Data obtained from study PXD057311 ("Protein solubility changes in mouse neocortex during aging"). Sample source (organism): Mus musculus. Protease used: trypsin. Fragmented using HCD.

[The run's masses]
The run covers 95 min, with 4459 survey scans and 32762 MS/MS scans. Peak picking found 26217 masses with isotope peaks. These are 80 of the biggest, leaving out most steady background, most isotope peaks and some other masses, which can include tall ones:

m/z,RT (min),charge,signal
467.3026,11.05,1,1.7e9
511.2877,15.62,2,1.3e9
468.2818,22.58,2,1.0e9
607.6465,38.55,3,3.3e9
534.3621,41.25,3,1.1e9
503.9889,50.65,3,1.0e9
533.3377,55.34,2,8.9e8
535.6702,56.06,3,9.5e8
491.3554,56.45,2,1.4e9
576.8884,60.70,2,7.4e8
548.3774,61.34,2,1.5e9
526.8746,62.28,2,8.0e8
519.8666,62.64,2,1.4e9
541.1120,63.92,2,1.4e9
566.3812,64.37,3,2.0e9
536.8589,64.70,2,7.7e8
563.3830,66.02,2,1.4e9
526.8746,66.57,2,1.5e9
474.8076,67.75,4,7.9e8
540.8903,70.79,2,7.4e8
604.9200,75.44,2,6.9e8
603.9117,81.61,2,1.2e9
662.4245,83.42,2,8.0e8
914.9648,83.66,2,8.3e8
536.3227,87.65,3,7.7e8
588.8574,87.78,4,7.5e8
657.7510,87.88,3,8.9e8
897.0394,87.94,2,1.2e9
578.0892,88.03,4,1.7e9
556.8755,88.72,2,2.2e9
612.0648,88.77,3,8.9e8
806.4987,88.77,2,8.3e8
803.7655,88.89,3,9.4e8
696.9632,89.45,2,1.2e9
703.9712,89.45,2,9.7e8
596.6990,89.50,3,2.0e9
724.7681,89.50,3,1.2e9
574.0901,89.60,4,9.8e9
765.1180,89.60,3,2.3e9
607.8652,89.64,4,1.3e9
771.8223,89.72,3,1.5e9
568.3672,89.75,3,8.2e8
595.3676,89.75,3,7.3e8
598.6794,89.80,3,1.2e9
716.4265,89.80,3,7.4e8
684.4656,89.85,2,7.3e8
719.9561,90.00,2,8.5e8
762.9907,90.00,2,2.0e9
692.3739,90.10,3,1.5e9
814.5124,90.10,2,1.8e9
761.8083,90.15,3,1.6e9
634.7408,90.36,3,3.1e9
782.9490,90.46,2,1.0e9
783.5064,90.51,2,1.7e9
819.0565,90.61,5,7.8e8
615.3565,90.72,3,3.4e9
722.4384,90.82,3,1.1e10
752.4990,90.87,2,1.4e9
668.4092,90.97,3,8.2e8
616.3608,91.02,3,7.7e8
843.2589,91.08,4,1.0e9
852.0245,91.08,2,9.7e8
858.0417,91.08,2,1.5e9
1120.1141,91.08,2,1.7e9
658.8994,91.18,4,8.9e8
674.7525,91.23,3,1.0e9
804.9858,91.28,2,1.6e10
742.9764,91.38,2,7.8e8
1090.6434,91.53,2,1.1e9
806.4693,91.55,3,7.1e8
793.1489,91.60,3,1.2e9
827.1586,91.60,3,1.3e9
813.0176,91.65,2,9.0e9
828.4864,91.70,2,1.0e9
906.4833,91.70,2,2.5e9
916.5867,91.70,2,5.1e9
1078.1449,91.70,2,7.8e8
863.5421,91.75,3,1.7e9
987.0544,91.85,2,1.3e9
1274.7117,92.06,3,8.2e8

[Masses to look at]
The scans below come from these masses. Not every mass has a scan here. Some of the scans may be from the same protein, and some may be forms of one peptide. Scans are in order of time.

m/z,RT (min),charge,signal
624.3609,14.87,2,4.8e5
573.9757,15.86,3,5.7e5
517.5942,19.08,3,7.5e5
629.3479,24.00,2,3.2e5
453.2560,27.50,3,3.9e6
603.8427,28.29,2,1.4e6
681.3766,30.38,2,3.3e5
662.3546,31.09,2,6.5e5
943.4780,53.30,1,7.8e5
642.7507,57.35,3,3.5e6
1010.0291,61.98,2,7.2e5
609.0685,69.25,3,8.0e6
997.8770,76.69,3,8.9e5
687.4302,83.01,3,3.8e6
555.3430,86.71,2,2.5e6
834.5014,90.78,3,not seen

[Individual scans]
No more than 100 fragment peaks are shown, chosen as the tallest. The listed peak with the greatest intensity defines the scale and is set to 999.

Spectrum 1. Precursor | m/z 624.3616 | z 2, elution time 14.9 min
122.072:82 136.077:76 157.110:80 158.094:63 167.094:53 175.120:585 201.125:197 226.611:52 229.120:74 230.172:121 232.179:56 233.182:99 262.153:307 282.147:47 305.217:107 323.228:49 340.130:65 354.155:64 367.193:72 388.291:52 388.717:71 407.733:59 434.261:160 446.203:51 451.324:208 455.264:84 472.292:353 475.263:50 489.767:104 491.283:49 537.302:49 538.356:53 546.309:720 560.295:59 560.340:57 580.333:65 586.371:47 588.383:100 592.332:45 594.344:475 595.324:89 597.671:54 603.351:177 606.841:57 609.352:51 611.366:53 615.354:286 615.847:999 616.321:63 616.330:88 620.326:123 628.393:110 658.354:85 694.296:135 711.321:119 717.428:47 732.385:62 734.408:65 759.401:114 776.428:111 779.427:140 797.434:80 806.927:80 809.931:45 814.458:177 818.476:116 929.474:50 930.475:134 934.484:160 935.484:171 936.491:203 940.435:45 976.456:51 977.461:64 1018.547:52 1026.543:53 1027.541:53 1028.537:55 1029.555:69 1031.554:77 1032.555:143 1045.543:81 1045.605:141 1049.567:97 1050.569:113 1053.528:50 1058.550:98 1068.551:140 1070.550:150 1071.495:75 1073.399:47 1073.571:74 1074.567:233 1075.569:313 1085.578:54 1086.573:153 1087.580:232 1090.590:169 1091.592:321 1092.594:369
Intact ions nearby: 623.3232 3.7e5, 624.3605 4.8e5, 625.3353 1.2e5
ID: (tmtpro)-EGERPSLR
P(correct): 0.95
Peak annotations:
m/z 175.12: y1+
m/z 472.29: y4+
m/z 628.39: y5+
m/z 814.46: y7+
m/z 407.73: y7++
m/z 434.26: b1+
m/z 491.28: b2+
m/z 620.33: b3+
m/z 776.43: b4+
m/z 388.72: b4++
m/z 537.30: b7++
m/z 157.11: y1-H2O+
m/z 158.09: y1-NH3+
m/z 455.26: y4-NH3+
m/z 611.37: y5-NH3+
m/z 797.43: y7-NH3+
m/z 759.40: b4-NH3+
m/z 592.33: a3+
m/z 615.35: parent-H2O++
m/z 615.85: parent-NH3++
m/z 305.22: whole tag

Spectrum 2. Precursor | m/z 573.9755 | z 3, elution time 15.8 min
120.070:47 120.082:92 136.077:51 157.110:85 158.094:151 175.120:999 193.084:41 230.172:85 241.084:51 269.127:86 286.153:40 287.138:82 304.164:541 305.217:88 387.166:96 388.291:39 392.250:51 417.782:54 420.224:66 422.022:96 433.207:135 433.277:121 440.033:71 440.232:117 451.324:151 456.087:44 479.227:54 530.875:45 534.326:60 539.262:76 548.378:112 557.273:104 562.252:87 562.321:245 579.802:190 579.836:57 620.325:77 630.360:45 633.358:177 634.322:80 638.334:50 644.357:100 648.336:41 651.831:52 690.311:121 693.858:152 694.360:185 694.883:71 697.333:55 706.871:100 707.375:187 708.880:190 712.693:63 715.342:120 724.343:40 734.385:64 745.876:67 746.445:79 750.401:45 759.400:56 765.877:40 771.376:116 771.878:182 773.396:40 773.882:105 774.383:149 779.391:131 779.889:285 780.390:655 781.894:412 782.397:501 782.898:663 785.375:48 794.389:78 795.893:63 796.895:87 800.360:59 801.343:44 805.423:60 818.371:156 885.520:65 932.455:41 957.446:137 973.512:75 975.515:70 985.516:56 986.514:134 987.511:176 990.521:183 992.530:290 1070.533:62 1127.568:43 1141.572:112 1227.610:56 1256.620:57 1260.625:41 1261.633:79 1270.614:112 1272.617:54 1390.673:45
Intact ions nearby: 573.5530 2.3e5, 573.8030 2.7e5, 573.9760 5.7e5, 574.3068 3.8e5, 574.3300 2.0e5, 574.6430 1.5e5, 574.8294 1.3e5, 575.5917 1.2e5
ID: (tmtpro)-QEALRQQEEER
P(correct): 0.99
Peak annotations:
m/z 175.12: y1+
m/z 304.16: y2+
m/z 433.21: y3+
m/z 562.25: y4+
m/z 690.31: y5+
m/z 818.37: y6+
m/z 579.80: y9++
m/z 433.28: b1+
m/z 562.32: b2+
m/z 633.36: b3+
m/z 746.45: b4+
m/z 579.84: b7++
m/z 644.36: b8++
m/z 708.88: b9++
m/z 773.40: b10++
m/z 157.11: y1-H2O+
m/z 158.09: y1-NH3+
m/z 286.15: y2-H2O+
m/z 287.14: y2-NH3+
m/z 800.36: y6-H2O+
m/z 801.34: y6-NH3+
m/z 957.45: y7-NH3+
m/z 479.23: y7-NH3++
m/z 1070.53: y8-NH3+
m/z 1141.57: y9-NH3+
m/z 1270.61: y10-NH3+
m/z 885.52: b5-NH3+
m/z 534.33: a2+
m/z 305.22: whole tag

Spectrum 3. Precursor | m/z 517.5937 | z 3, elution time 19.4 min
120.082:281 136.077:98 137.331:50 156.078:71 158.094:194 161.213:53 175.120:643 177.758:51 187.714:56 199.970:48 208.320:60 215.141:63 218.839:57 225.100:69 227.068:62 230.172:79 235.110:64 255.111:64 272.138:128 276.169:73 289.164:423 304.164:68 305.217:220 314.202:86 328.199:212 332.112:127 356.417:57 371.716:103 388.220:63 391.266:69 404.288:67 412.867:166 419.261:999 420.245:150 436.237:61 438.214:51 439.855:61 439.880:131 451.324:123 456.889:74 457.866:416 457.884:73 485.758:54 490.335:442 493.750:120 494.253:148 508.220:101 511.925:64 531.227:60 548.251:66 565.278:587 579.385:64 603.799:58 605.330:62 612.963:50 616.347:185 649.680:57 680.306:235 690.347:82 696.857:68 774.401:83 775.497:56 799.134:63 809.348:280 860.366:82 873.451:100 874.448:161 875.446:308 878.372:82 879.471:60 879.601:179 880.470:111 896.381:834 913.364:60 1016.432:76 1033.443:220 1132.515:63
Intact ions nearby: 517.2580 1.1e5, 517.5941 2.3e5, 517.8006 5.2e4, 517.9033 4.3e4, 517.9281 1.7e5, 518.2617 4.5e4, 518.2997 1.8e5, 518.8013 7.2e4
ID: (tmtpro)-NVHSEDFENR
P(correct): 0.99
Peak annotations:
m/z 175.12: y1+
m/z 289.16: y2+
m/z 565.28: y4+
m/z 680.31: y5+
m/z 809.35: y6+
m/z 896.38: y7+
m/z 1033.44: y8+
m/z 1132.52: y9+
m/z 419.26: b1+
m/z 328.20: b3++
m/z 371.72: b4++
m/z 436.24: b5++
m/z 493.75: b6++
m/z 158.09: y1-NH3+
m/z 272.14: y2-NH3+
m/z 548.25: y4-NH3+
m/z 878.37: y7-H2O+
m/z 508.22: y8-H2O++
m/z 391.27: a1+
m/z 490.34: a2+
m/z 225.10: int. HS
m/z 332.11: int. SED
m/z 120.08: imm(F)
m/z 305.22: whole tag
m/z 494.25: b6++ 13C

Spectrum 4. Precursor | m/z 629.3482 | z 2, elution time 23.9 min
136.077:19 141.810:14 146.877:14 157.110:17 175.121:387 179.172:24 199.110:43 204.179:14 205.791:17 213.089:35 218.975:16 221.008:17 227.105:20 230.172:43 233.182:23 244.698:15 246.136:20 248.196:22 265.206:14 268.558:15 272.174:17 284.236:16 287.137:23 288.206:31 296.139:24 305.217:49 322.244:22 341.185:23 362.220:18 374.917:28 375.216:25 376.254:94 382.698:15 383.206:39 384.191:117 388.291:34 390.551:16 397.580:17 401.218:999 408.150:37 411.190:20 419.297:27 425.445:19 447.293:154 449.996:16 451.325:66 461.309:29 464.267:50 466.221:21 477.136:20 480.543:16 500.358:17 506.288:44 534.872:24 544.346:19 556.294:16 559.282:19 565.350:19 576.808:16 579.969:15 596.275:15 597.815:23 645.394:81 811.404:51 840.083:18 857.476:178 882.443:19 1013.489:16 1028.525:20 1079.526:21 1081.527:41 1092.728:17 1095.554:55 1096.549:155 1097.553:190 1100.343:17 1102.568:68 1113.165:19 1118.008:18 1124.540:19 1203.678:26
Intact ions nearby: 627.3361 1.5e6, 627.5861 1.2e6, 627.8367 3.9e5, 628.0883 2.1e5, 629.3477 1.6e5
ID: (tmtpro)-AAPTPDPER
P(correct): 0.95
Peak annotations:
m/z 175.12: y1+
m/z 401.22: y3+
m/z 811.40: y7+
m/z 882.44: y8+
m/z 376.25: b1+
m/z 447.29: b2+
m/z 544.35: b3+
m/z 645.39: b4+
m/z 857.48: b6+
m/z 157.11: y1-H2O+
m/z 287.14: y2-NH3+
m/z 383.21: y3-H2O+
m/z 384.19: y3-NH3+
m/z 596.28: y5-NH3+
m/z 419.30: a2+
m/z 199.11: int. PT
m/z 213.09: int. PD
m/z 227.11: int. PE
m/z 411.19: int. PTPD
m/z 305.22: whole tag

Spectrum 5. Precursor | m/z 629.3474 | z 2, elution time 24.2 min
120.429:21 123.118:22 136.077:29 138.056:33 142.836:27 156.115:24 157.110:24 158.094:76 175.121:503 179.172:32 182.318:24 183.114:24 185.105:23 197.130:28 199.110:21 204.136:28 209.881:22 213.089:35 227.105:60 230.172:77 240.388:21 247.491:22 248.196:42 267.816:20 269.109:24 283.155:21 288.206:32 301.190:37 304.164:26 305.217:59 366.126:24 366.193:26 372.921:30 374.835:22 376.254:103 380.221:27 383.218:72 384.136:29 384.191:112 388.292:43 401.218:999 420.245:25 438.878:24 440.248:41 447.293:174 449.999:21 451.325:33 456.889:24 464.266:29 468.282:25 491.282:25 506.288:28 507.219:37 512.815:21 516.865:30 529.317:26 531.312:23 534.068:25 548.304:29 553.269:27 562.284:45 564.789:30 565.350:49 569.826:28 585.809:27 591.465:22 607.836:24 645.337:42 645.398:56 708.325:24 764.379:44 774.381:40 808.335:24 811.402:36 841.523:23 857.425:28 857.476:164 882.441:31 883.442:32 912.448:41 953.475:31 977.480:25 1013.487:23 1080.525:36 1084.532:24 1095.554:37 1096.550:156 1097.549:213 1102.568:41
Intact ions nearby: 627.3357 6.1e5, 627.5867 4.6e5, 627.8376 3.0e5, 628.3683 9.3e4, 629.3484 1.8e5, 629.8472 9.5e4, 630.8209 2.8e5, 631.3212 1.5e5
Same precursor as scan 4 and at about the same time. Shared peaks include that scan's b1+, b2+, b4+, b6+, y1+, y3+, y7+ and y8+.
ID: (tmtpro)-AAPTPDPER
P(correct): 0.95
Peak annotations:
m/z 175.12: y1+
m/z 304.16: y2+
m/z 401.22: y3+
m/z 811.40: y7+
m/z 882.44: y8+
m/z 376.25: b1+
m/z 447.29: b2+
m/z 645.40: b4+
m/z 857.48: b6+
m/z 157.11: y1-H2O+
m/z 158.09: y1-NH3+
m/z 384.19: y3-NH3+
m/z 199.11: int. PT
m/z 213.09: int. PD
m/z 227.11: int. PE
m/z 305.22: whole tag
m/z 883.44: y8+ 13C

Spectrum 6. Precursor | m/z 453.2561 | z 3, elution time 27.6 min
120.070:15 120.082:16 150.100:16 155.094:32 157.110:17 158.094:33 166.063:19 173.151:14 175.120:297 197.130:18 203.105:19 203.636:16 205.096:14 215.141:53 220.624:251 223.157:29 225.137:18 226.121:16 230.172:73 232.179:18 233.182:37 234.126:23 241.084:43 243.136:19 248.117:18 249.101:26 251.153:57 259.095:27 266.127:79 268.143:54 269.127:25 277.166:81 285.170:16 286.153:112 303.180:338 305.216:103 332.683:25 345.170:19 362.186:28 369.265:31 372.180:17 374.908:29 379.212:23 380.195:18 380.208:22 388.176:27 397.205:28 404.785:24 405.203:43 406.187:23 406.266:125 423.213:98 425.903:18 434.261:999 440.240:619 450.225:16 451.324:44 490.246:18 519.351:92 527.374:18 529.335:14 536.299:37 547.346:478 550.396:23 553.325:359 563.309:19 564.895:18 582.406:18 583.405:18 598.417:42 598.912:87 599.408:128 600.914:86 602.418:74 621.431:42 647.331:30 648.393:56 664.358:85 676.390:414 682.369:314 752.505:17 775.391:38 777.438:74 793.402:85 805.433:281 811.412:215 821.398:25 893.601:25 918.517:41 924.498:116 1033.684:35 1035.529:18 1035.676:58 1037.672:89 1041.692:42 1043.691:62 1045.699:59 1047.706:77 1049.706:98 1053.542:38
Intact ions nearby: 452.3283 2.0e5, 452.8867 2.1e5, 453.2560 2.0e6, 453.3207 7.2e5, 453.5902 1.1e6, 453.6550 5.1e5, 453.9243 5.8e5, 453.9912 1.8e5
ID: (tmtpro)-EIEELHQR
P(correct): 0.99
Peak annotations:
m/z 175.12: y1+
m/z 303.18: y2+
m/z 440.24: y3+
m/z 220.62: y3++
m/z 553.33: y4+
m/z 277.17: y4++
m/z 682.37: y5+
m/z 811.41: y6+
m/z 924.50: y7+
m/z 434.26: b1+
m/z 547.35: b2+
m/z 676.39: b3+
m/z 805.43: b4+
m/z 918.52: b5+
m/z 157.11: y1-H2O+
m/z 158.09: y1-NH3+
m/z 285.17: y2-H2O+
m/z 286.15: y2-NH3+
m/z 423.21: y3-NH3+
m/z 536.30: y4-NH3+
m/z 664.36: y5-H2O+
m/z 332.68: y5-H2O++
m/z 793.40: y6-H2O+
m/z 397.21: y6-H2O++
m/z 529.34: b2-H2O+
m/z 406.27: a1+
m/z 519.35: a2+
m/z 648.39: a3+
m/z 777.44: a4+
m/z 215.14: int. IE-CO
m/z 223.16: int. LH-CO
m/z 241.08: int. EE-H2O
m/z 243.14: int. IE
m/z 251.15: int. LH
m/z 259.10: int. EE
m/z 266.13: int. HQ
m/z 362.19: int. ELH-H2O
m/z 372.18: int. IEE
m/z 379.21: int. LHQ
m/z 380.20: int. ELH
m/z 305.22: whole tag

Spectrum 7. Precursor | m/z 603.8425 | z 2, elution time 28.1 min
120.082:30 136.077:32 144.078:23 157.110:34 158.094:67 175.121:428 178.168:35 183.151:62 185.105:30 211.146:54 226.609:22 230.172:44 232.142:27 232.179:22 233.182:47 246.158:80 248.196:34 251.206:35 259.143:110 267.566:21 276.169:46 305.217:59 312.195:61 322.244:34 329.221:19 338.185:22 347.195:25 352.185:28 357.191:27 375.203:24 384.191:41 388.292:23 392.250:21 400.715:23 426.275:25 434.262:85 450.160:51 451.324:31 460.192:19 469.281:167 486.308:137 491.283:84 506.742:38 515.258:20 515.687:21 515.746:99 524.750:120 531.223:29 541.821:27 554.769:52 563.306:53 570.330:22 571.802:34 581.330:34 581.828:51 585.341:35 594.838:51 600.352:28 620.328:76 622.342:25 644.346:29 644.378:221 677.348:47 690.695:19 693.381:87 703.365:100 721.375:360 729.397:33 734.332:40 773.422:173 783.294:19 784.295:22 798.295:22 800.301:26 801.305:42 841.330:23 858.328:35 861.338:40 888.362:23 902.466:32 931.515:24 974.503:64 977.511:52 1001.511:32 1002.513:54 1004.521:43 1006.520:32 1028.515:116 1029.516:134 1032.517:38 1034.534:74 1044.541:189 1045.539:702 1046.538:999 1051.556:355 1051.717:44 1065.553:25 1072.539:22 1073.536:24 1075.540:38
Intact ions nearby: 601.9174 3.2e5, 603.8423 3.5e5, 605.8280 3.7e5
ID: (tmtpro)-EEGTPLTR
P(correct): 0.99
Peak annotations:
m/z 175.12: y1+
m/z 276.17: y2+
m/z 486.31: y4+
m/z 644.38: y6+
m/z 773.42: y7+
m/z 434.26: b1+
m/z 563.31: b2+
m/z 620.33: b3+
m/z 721.38: b4+
m/z 931.52: b6+
m/z 157.11: y1-H2O+
m/z 158.09: y1-NH3+
m/z 259.14: y2-NH3+
m/z 469.28: y4-NH3+
m/z 570.33: y5-NH3+
m/z 703.37: b4-H2O+
m/z 693.38: a4+
m/z 594.84: parent-H2O++
m/z 312.20: int. TPL
m/z 305.22: whole tag

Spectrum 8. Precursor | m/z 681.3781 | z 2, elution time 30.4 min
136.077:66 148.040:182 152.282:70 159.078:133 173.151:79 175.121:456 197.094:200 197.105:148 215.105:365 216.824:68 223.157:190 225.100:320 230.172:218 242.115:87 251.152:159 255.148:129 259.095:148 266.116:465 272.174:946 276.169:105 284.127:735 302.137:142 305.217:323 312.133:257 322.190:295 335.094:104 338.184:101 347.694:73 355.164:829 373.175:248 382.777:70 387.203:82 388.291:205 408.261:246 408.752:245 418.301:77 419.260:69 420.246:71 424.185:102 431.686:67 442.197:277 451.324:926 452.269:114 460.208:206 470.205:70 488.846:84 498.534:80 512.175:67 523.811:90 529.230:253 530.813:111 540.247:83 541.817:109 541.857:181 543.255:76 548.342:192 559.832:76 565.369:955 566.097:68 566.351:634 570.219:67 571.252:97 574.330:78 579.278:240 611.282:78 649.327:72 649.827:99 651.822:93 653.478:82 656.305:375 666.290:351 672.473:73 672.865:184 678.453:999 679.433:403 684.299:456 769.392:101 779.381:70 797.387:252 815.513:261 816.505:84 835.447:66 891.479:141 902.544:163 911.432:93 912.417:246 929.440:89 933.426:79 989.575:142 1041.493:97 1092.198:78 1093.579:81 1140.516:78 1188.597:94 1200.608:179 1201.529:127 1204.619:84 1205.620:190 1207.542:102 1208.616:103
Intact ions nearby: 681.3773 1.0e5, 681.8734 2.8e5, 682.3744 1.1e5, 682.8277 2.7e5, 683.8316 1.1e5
ID: (ac)-ATSASSHLNK(tmtpro)
P(correct): 0.99
Peak annotations:
m/z 451.32: y1+
m/z 565.37: y2+
m/z 678.45: y3+
m/z 815.51: y4+
m/z 902.54: y5+
m/z 989.58: y6+
m/z 530.81: y7++
m/z 574.33: y8++
m/z 215.11: b2+
m/z 302.14: b3+
m/z 373.18: b4+
m/z 460.21: b5+
m/z 684.30: b7+
m/z 797.39: b8+
m/z 911.43: b9+
m/z 548.34: y2-NH3+
m/z 197.09: b2-H2O+
m/z 284.13: b3-H2O+
m/z 355.16: b4-H2O+
m/z 442.20: b5-H2O+
m/z 529.23: b6-H2O+
m/z 666.29: b7-H2O+
m/z 779.38: b8-H2O+
m/z 656.31: a7+
m/z 769.39: a8+
m/z 672.87: parent-NH3++
m/z 159.08: int. SA
m/z 197.11: int. SH-CO
m/z 223.16: int. HL-CO
m/z 225.10: int. SH
m/z 251.15: int. HL
m/z 312.13: int. SSH
m/z 338.18: int. SHL
m/z 305.22: whole tag

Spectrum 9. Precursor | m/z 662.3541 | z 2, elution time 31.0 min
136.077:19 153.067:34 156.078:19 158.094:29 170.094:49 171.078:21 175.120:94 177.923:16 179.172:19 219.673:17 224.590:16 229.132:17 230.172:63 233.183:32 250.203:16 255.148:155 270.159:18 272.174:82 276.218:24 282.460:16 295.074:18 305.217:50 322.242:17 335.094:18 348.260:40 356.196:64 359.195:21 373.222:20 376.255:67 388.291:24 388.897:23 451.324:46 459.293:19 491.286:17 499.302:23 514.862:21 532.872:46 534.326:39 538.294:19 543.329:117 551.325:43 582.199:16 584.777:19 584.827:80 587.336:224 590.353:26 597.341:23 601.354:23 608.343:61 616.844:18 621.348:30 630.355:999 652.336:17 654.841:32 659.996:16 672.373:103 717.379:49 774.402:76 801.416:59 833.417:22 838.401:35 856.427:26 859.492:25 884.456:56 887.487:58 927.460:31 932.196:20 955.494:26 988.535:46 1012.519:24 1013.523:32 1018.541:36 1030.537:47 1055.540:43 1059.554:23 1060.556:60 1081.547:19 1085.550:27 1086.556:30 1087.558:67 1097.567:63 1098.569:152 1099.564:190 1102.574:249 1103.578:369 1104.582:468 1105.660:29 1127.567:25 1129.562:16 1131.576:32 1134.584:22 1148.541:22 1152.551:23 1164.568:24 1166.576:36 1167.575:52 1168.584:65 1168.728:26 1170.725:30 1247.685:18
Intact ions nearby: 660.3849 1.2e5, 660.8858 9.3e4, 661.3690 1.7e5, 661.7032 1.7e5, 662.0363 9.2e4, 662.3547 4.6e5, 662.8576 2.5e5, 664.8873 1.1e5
ID: (tmtpro)-AM(ox)EEGLTPR
P(correct): 0.99
Peak annotations:
m/z 175.12: y1+
m/z 272.17: y2+
m/z 373.22: y3+
m/z 543.33: y5+
m/z 672.37: y6+
m/z 801.42: y7+
m/z 376.26: b1+
m/z 652.34: b3+
m/z 838.40: b5+
m/z 158.09: y1-NH3+
m/z 255.15: y2-NH3+
m/z 356.20: y3-NH3+
m/z 884.46: y8-CH4SO+
m/z 459.29: b2-CH4SO+
m/z 717.38: b4-CH4SO+
m/z 774.40: b5-CH4SO+
m/z 887.49: b6-CH4SO+
m/z 988.54: b7-CH4SO+
m/z 1131.58: b8-H2O+
m/z 348.26: a1+
m/z 630.36: parent-CH4SO++
m/z 305.22: whole tag

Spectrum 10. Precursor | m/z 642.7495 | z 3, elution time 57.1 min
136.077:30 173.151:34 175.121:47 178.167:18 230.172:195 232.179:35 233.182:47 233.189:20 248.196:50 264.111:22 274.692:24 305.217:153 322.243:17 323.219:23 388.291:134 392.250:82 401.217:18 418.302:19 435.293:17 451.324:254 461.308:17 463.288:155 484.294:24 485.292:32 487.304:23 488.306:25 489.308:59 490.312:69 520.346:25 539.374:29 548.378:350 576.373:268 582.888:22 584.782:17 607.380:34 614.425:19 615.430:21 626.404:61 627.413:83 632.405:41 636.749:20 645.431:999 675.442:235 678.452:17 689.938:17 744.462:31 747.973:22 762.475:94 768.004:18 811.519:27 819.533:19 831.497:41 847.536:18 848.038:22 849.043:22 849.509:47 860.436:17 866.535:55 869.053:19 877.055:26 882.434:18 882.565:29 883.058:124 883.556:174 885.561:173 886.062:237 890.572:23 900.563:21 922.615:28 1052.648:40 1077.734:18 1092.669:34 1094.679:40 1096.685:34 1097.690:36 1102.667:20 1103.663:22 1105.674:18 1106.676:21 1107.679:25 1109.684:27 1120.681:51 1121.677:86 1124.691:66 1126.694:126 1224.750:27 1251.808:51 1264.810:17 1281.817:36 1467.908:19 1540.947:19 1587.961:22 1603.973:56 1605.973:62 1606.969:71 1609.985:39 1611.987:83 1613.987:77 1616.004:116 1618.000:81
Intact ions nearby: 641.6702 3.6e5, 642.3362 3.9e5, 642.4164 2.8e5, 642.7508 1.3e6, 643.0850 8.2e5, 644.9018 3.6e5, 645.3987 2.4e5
ID: (tmtpro)-SALVSSK(tmtpro)PPK(tmtpro)
P(correct): 0.99
Peak annotations:
m/z 451.32: y1+
m/z 548.38: y2+
m/z 274.69: y2++
m/z 645.43: y3+
m/z 323.22: y3++
m/z 1077.73: y4+
m/z 539.37: y4++
m/z 582.89: y5++
m/z 1251.81: y6+
m/z 626.40: y6++
m/z 768.00: y9++
m/z 392.25: b1+
m/z 463.29: b2+
m/z 576.37: b3+
m/z 675.44: b4+
m/z 762.48: b5+
m/z 849.51: b6+
m/z 1281.82: b7+
m/z 689.94: b8++
m/z 744.46: b5-H2O+
m/z 831.50: b6-H2O+
m/z 632.41: b7-H2O++
m/z 435.29: a2+
m/z 636.75: parent-H2O+++
m/z 520.35: int. SK(tmtpro)
m/z 607.38: int. SSK(tmtpro)
m/z 305.22: whole tag

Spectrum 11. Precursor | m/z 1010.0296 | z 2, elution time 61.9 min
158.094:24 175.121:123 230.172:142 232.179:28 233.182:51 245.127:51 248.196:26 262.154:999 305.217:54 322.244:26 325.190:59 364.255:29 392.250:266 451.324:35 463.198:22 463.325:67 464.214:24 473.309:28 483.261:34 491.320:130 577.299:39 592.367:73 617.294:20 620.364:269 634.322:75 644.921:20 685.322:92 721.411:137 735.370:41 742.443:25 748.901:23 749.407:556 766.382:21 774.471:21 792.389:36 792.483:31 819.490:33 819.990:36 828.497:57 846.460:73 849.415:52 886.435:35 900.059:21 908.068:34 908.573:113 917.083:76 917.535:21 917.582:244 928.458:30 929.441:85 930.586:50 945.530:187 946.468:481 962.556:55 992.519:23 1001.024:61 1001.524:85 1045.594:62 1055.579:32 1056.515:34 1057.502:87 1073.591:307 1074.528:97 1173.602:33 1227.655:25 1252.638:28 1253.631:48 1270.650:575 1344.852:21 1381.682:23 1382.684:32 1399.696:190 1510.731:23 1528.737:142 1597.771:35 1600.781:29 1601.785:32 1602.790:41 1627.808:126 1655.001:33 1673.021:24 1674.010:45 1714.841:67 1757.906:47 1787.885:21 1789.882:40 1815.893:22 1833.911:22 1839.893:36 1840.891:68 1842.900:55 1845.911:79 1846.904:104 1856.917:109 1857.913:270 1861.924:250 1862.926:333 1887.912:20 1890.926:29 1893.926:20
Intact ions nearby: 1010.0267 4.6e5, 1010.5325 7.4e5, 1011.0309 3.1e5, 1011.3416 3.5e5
ID: (tmtpro)-SVEEPVQPGGTGLSDSR
P(correct): 0.99
Peak annotations:
m/z 175.12: y1+
m/z 262.15: y2+
m/z 464.21: y4+
m/z 577.30: y5+
m/z 634.32: y6+
m/z 735.37: y7+
m/z 792.39: y8+
m/z 849.42: y9+
m/z 946.47: y10+
m/z 1074.53: y11+
m/z 1173.60: y12+
m/z 1270.65: y13+
m/z 1399.70: y14+
m/z 1528.74: y15+
m/z 1627.81: y16+
m/z 392.25: b1+
m/z 491.32: b2+
m/z 620.36: b3+
m/z 749.41: b4+
m/z 846.46: b5+
m/z 945.53: b6+
m/z 1073.59: b7+
m/z 1227.66: b9+
m/z 1757.91: b15+
m/z 158.09: y1-NH3+
m/z 245.13: y2-NH3+
m/z 617.29: y6-NH3+
m/z 928.46: y10-H2O+
m/z 929.44: y10-NH3+
m/z 1056.52: y11-H2O+
m/z 1057.50: y11-NH3+
m/z 1252.64: y13-H2O+
m/z 1253.63: y13-NH3+
m/z 1381.68: y14-H2O+
m/z 1510.73: y15-H2O+
m/z 473.31: b2-H2O+
m/z 1055.58: b7-H2O+
m/z 364.26: a1+
m/z 463.33: a2+
m/z 592.37: a3+
m/z 721.41: a4+
m/z 917.54: a6+
m/z 1045.59: a7+
m/z 1001.02: parent-H2O++
m/z 1001.52: parent-NH3++
m/z 325.19: int. PVQ
m/z 483.26: int. PGGTGL
m/z 305.22: whole tag
m/z 1382.68: y14-H2O+ 13C

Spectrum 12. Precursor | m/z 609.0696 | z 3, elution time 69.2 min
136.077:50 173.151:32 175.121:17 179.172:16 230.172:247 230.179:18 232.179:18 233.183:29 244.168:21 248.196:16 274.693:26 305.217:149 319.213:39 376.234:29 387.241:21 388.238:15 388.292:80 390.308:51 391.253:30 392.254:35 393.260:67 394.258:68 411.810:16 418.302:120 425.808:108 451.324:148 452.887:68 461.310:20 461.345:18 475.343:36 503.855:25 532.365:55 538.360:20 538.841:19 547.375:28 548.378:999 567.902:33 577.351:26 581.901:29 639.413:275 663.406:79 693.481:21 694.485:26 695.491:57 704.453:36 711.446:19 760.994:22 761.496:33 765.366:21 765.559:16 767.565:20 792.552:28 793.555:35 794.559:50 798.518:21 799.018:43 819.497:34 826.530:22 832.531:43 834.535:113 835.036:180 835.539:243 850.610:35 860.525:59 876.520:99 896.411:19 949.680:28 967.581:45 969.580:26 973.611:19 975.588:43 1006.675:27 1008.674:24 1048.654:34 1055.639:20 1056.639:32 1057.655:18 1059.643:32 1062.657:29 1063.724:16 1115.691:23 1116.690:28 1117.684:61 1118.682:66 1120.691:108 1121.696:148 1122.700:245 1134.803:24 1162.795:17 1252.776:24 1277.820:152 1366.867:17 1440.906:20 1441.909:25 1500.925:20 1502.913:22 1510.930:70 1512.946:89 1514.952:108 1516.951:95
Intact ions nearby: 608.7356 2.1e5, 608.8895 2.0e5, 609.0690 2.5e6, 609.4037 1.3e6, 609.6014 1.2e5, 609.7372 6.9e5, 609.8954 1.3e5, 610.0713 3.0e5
ID: (tmtpro)-LK(tmtpro)VGGVDPK(tmtpro)
P(correct): 0.99
Peak annotations:
m/z 451.32: y1+
m/z 548.38: y2+
m/z 274.69: y2++
m/z 663.41: y3+
m/z 819.50: y5+
m/z 876.52: y6+
m/z 975.59: y7+
m/z 704.45: y8++
m/z 418.30: b1+
m/z 850.61: b2+
m/z 425.81: b2++
m/z 949.68: b3+
m/z 475.34: b3++
m/z 503.86: b4++
m/z 1063.72: b5+
m/z 532.37: b5++
m/z 1162.80: b6+
m/z 581.90: b6++
m/z 1277.82: b7+
m/z 639.41: b7++
m/z 390.31: a1+
m/z 1134.80: a6+
m/z 305.22: whole tag

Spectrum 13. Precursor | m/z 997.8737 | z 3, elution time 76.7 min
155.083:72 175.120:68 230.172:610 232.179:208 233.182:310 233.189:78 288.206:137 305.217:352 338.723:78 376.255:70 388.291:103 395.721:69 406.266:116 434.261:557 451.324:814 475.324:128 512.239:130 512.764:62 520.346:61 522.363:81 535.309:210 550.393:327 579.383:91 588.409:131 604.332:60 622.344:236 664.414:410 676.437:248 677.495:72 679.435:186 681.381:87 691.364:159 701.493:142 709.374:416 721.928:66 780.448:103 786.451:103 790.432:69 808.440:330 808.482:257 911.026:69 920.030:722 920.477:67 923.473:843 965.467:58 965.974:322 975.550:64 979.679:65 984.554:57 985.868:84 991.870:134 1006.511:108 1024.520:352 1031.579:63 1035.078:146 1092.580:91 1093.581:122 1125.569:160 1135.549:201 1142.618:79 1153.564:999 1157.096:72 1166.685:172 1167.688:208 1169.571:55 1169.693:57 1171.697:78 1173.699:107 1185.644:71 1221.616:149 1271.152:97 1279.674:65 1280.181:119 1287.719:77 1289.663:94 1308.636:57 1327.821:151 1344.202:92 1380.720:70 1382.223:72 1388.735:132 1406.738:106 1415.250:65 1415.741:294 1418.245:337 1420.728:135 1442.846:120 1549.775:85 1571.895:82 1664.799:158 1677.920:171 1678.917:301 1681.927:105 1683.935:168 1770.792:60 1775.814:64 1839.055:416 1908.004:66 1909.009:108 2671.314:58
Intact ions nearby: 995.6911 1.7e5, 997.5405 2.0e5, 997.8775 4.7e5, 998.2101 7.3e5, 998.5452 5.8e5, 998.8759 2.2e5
ID: (tmtpro)-ETSSVDTEPGLEDSK(tmtpro)EEVK(tmtpro)
P(correct): 0.99
Peak annotations:
m/z 451.32: y1+
m/z 550.39: y2+
m/z 679.44: y3+
m/z 808.48: y4+
m/z 1327.82: y6+
m/z 664.41: y6++
m/z 1442.85: y7+
m/z 721.93: y7++
m/z 1571.90: y8+
m/z 786.45: y8++
m/z 1839.06: y11+
m/z 920.03: y11++
m/z 984.55: y12++
m/z 1035.08: y13++
m/z 1185.64: y16++
m/z 1279.67: y18++
m/z 434.26: b1+
m/z 535.31: b2+
m/z 622.34: b3+
m/z 709.37: b4+
m/z 808.44: b5+
m/z 923.47: b6+
m/z 1024.52: b7+
m/z 1153.56: b8+
m/z 1420.73: b11+
m/z 1549.78: b12+
m/z 1664.80: b13+
m/z 1092.58: b15++
m/z 1157.10: b16++
m/z 1221.62: b17++
m/z 1271.15: b18++
m/z 911.03: y11-H2O++
m/z 975.55: y12-H2O++
m/z 604.33: b3-H2O+
m/z 691.36: b4-H2O+
m/z 790.43: b5-H2O+
m/z 1006.51: b7-H2O+
m/z 1135.55: b8-H2O+
m/z 406.27: a1+
m/z 681.38: a4+
m/z 780.45: a5+
m/z 1125.57: a8+
m/z 991.87: parent-H2O+++
m/z 155.08: int. PG
m/z 512.24: int. PGLED
m/z 520.35: int. SK(tmtpro)
m/z 305.22: whole tag
m/z 1280.18: y18++ 13C

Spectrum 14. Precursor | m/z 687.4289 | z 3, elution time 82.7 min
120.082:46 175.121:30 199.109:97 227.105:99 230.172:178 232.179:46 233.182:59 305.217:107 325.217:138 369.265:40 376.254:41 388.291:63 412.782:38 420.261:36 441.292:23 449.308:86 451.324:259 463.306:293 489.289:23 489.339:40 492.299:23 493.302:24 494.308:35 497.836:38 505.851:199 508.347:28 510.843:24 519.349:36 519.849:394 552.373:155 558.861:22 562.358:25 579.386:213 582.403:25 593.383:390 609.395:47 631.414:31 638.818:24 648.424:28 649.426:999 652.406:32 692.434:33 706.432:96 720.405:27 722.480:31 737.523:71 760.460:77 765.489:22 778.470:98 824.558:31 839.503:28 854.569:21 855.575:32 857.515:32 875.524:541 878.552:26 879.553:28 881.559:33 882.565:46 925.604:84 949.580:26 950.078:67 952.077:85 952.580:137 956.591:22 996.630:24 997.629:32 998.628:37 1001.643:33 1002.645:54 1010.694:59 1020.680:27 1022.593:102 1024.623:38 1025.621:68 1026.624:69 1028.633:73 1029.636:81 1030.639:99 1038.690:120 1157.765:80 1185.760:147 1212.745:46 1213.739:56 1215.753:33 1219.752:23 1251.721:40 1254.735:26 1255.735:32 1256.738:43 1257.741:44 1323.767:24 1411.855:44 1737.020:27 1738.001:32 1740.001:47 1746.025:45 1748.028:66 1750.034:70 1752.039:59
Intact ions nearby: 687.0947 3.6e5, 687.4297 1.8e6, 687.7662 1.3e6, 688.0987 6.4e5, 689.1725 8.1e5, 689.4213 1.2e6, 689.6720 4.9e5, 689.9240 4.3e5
ID: (tmtpro)-K(tmtpro)STLFPEPTK(tmtpro)
P(correct): 0.99
Peak annotations:
m/z 451.32: y1+
m/z 552.37: y2+
m/z 649.43: y3+
m/z 325.22: y3++
m/z 778.47: y4+
m/z 875.52: y5+
m/z 1022.59: y6+
m/z 1323.77: y9+
m/z 737.52: b1+
m/z 369.27: b1++
m/z 824.56: b2+
m/z 412.78: b2++
m/z 925.60: b3+
m/z 463.31: b3++
m/z 1038.69: b4+
m/z 519.85: b4++
m/z 1185.76: b5+
m/z 593.38: b5++
m/z 1411.86: b7+
m/z 706.43: b7++
m/z 631.41: y3-H2O+
m/z 760.46: y4-H2O+
m/z 857.52: y5-H2O+
m/z 1020.68: b4-H2O+
m/z 510.84: b4-H2O++
m/z 1010.69: a4+
m/z 1157.77: a5+
m/z 1030.64: parent++
m/z 199.11: int. PT
m/z 227.11: int. PE
m/z 120.08: imm(F)
m/z 305.22: whole tag

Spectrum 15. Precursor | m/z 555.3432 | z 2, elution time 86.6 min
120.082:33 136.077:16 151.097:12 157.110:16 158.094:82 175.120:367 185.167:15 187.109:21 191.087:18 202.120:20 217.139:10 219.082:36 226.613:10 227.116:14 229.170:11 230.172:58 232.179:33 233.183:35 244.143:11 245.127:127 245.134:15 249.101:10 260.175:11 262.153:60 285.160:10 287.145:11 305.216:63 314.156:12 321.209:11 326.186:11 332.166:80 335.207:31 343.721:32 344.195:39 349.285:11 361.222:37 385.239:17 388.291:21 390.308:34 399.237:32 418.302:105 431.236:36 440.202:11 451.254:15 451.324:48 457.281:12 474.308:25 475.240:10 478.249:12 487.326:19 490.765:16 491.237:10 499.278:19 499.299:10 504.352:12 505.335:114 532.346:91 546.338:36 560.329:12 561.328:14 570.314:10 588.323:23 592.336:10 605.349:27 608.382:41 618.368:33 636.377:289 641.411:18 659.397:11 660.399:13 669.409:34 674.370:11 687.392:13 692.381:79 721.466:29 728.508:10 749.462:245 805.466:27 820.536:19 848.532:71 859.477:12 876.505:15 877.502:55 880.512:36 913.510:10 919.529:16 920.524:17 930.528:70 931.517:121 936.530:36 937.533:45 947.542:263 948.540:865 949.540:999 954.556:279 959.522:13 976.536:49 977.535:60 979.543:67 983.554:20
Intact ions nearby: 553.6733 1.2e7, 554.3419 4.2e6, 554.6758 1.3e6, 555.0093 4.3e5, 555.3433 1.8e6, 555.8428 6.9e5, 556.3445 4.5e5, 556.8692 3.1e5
ID: (tmtpro)-LSMLVSR
P(correct): 0.99
Peak annotations:
m/z 175.12: y1+
m/z 262.15: y2+
m/z 361.22: y3+
m/z 474.31: y4+
m/z 605.35: y5+
m/z 692.38: y6+
m/z 418.30: b1+
m/z 505.34: b2+
m/z 636.38: b3+
m/z 749.46: b4+
m/z 848.53: b5+
m/z 157.11: y1-H2O+
m/z 158.09: y1-NH3+
m/z 244.14: y2-H2O+
m/z 245.13: y2-NH3+
m/z 344.20: y3-NH3+
m/z 457.28: y4-NH3+
m/z 588.32: y5-NH3+
m/z 674.37: y6-H2O+
m/z 487.33: b2-H2O+
m/z 618.37: b3-H2O+
m/z 390.31: a1+
m/z 608.38: a3+
m/z 721.47: a4+
m/z 820.54: a5+
m/z 546.34: parent-H2O++
m/z 314.16: int. SML-H2O
m/z 332.17: int. SML
m/z 431.24: int. SMLV
m/z 305.22: whole tag

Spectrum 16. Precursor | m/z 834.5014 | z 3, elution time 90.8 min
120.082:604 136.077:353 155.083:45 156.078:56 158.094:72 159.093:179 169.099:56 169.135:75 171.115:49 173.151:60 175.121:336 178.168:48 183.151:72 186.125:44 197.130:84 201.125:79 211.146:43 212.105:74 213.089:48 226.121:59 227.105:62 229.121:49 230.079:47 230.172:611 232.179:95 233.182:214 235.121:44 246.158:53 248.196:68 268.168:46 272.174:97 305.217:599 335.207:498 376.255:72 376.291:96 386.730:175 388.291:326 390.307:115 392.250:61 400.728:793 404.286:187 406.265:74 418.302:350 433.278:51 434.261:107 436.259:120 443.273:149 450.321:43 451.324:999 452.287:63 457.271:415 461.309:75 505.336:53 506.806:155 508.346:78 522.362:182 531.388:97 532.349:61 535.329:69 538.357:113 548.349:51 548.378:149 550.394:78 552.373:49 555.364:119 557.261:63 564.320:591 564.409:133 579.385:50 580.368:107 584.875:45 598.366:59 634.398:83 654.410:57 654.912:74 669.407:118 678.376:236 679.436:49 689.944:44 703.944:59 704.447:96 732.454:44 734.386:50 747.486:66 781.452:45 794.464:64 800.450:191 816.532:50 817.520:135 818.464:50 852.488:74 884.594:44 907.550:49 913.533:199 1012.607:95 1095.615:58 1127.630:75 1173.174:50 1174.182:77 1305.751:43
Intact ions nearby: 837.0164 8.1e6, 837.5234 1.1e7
ID: (tmtpro)-FK(tmtpro)PNTPIGMLDVEK(tmtpro)
P(correct): 0.99
Peak annotations:
m/z 451.32: y1+
m/z 580.37: y2+
m/z 679.44: y3+
m/z 794.46: y4+
m/z 907.55: y5+
m/z 1095.62: y7+
m/z 1305.75: y9+
m/z 452.29: b1+
m/z 884.59: b2+
m/z 548.35: b4++
m/z 703.94: b7++
m/z 732.45: b8++
m/z 800.45: y12-H2O++
m/z 120.08: imm(F)
m/z 305.22: whole tag
m/z 704.45: b7++ 13C

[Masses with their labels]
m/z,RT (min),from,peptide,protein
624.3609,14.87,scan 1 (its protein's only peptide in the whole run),(tmtpro)-EGERPSLR,Eif3m (rests on one peptide)
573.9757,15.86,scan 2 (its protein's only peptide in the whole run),(tmtpro)-QEALRQQEEER,Cplx2 (rests on one peptide)
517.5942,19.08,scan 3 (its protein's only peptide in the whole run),(tmtpro)-NVHSEDFENR,Adnp (rests on one peptide)
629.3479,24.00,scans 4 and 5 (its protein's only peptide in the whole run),(tmtpro)-AAPTPDPER,Lsm11 (rests on one peptide)
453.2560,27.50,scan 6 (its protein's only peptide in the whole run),(tmtpro)-EIEELHQR,Stk3 (rests on one peptide)
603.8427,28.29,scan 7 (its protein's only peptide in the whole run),(tmtpro)-EEGTPLTR,Noc2l (rests on one peptide)
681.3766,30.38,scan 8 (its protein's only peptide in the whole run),(ac)-ATSASSHLNK(tmtpro),Glul (rests on one peptide)
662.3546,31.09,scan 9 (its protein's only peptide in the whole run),(tmtpro)-AM(ox)EEGLTPR,Mars1 (rests on one peptide)
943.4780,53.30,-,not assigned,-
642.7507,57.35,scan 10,(tmtpro)-SALVSSK(tmtpro)PPK(tmtpro),Champ1
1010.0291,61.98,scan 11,(tmtpro)-SVEEPVQPGGTGLSDSR,Klc2
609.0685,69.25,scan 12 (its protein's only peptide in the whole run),(tmtpro)-LK(tmtpro)VGGVDPK(tmtpro),Cnot1 (rests on one peptide)
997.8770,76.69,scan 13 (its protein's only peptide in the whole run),(tmtpro)-ETSSVDTEPGLEDSK(tmtpro)EEVK(tmtpro),Ahi1 (rests on one peptide)
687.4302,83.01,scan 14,(tmtpro)-K(tmtpro)STLFPEPTK(tmtpro),Champ1
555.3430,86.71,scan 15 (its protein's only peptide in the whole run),(tmtpro)-LSMLVSR,Abtb3 (rests on one peptide)
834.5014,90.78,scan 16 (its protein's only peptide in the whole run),(tmtpro)-FK(tmtpro)PNTPIGMLDVEK(tmtpro),Cobll1 (rests on one peptide)

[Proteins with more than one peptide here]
- Scans 10 and 14: 2 peptides of Chromosome alignment-maintaining phosphoprotein 1 (Champ1, Q8K327). These scans cover residues 210-219 and 517-526 of its 802 residues.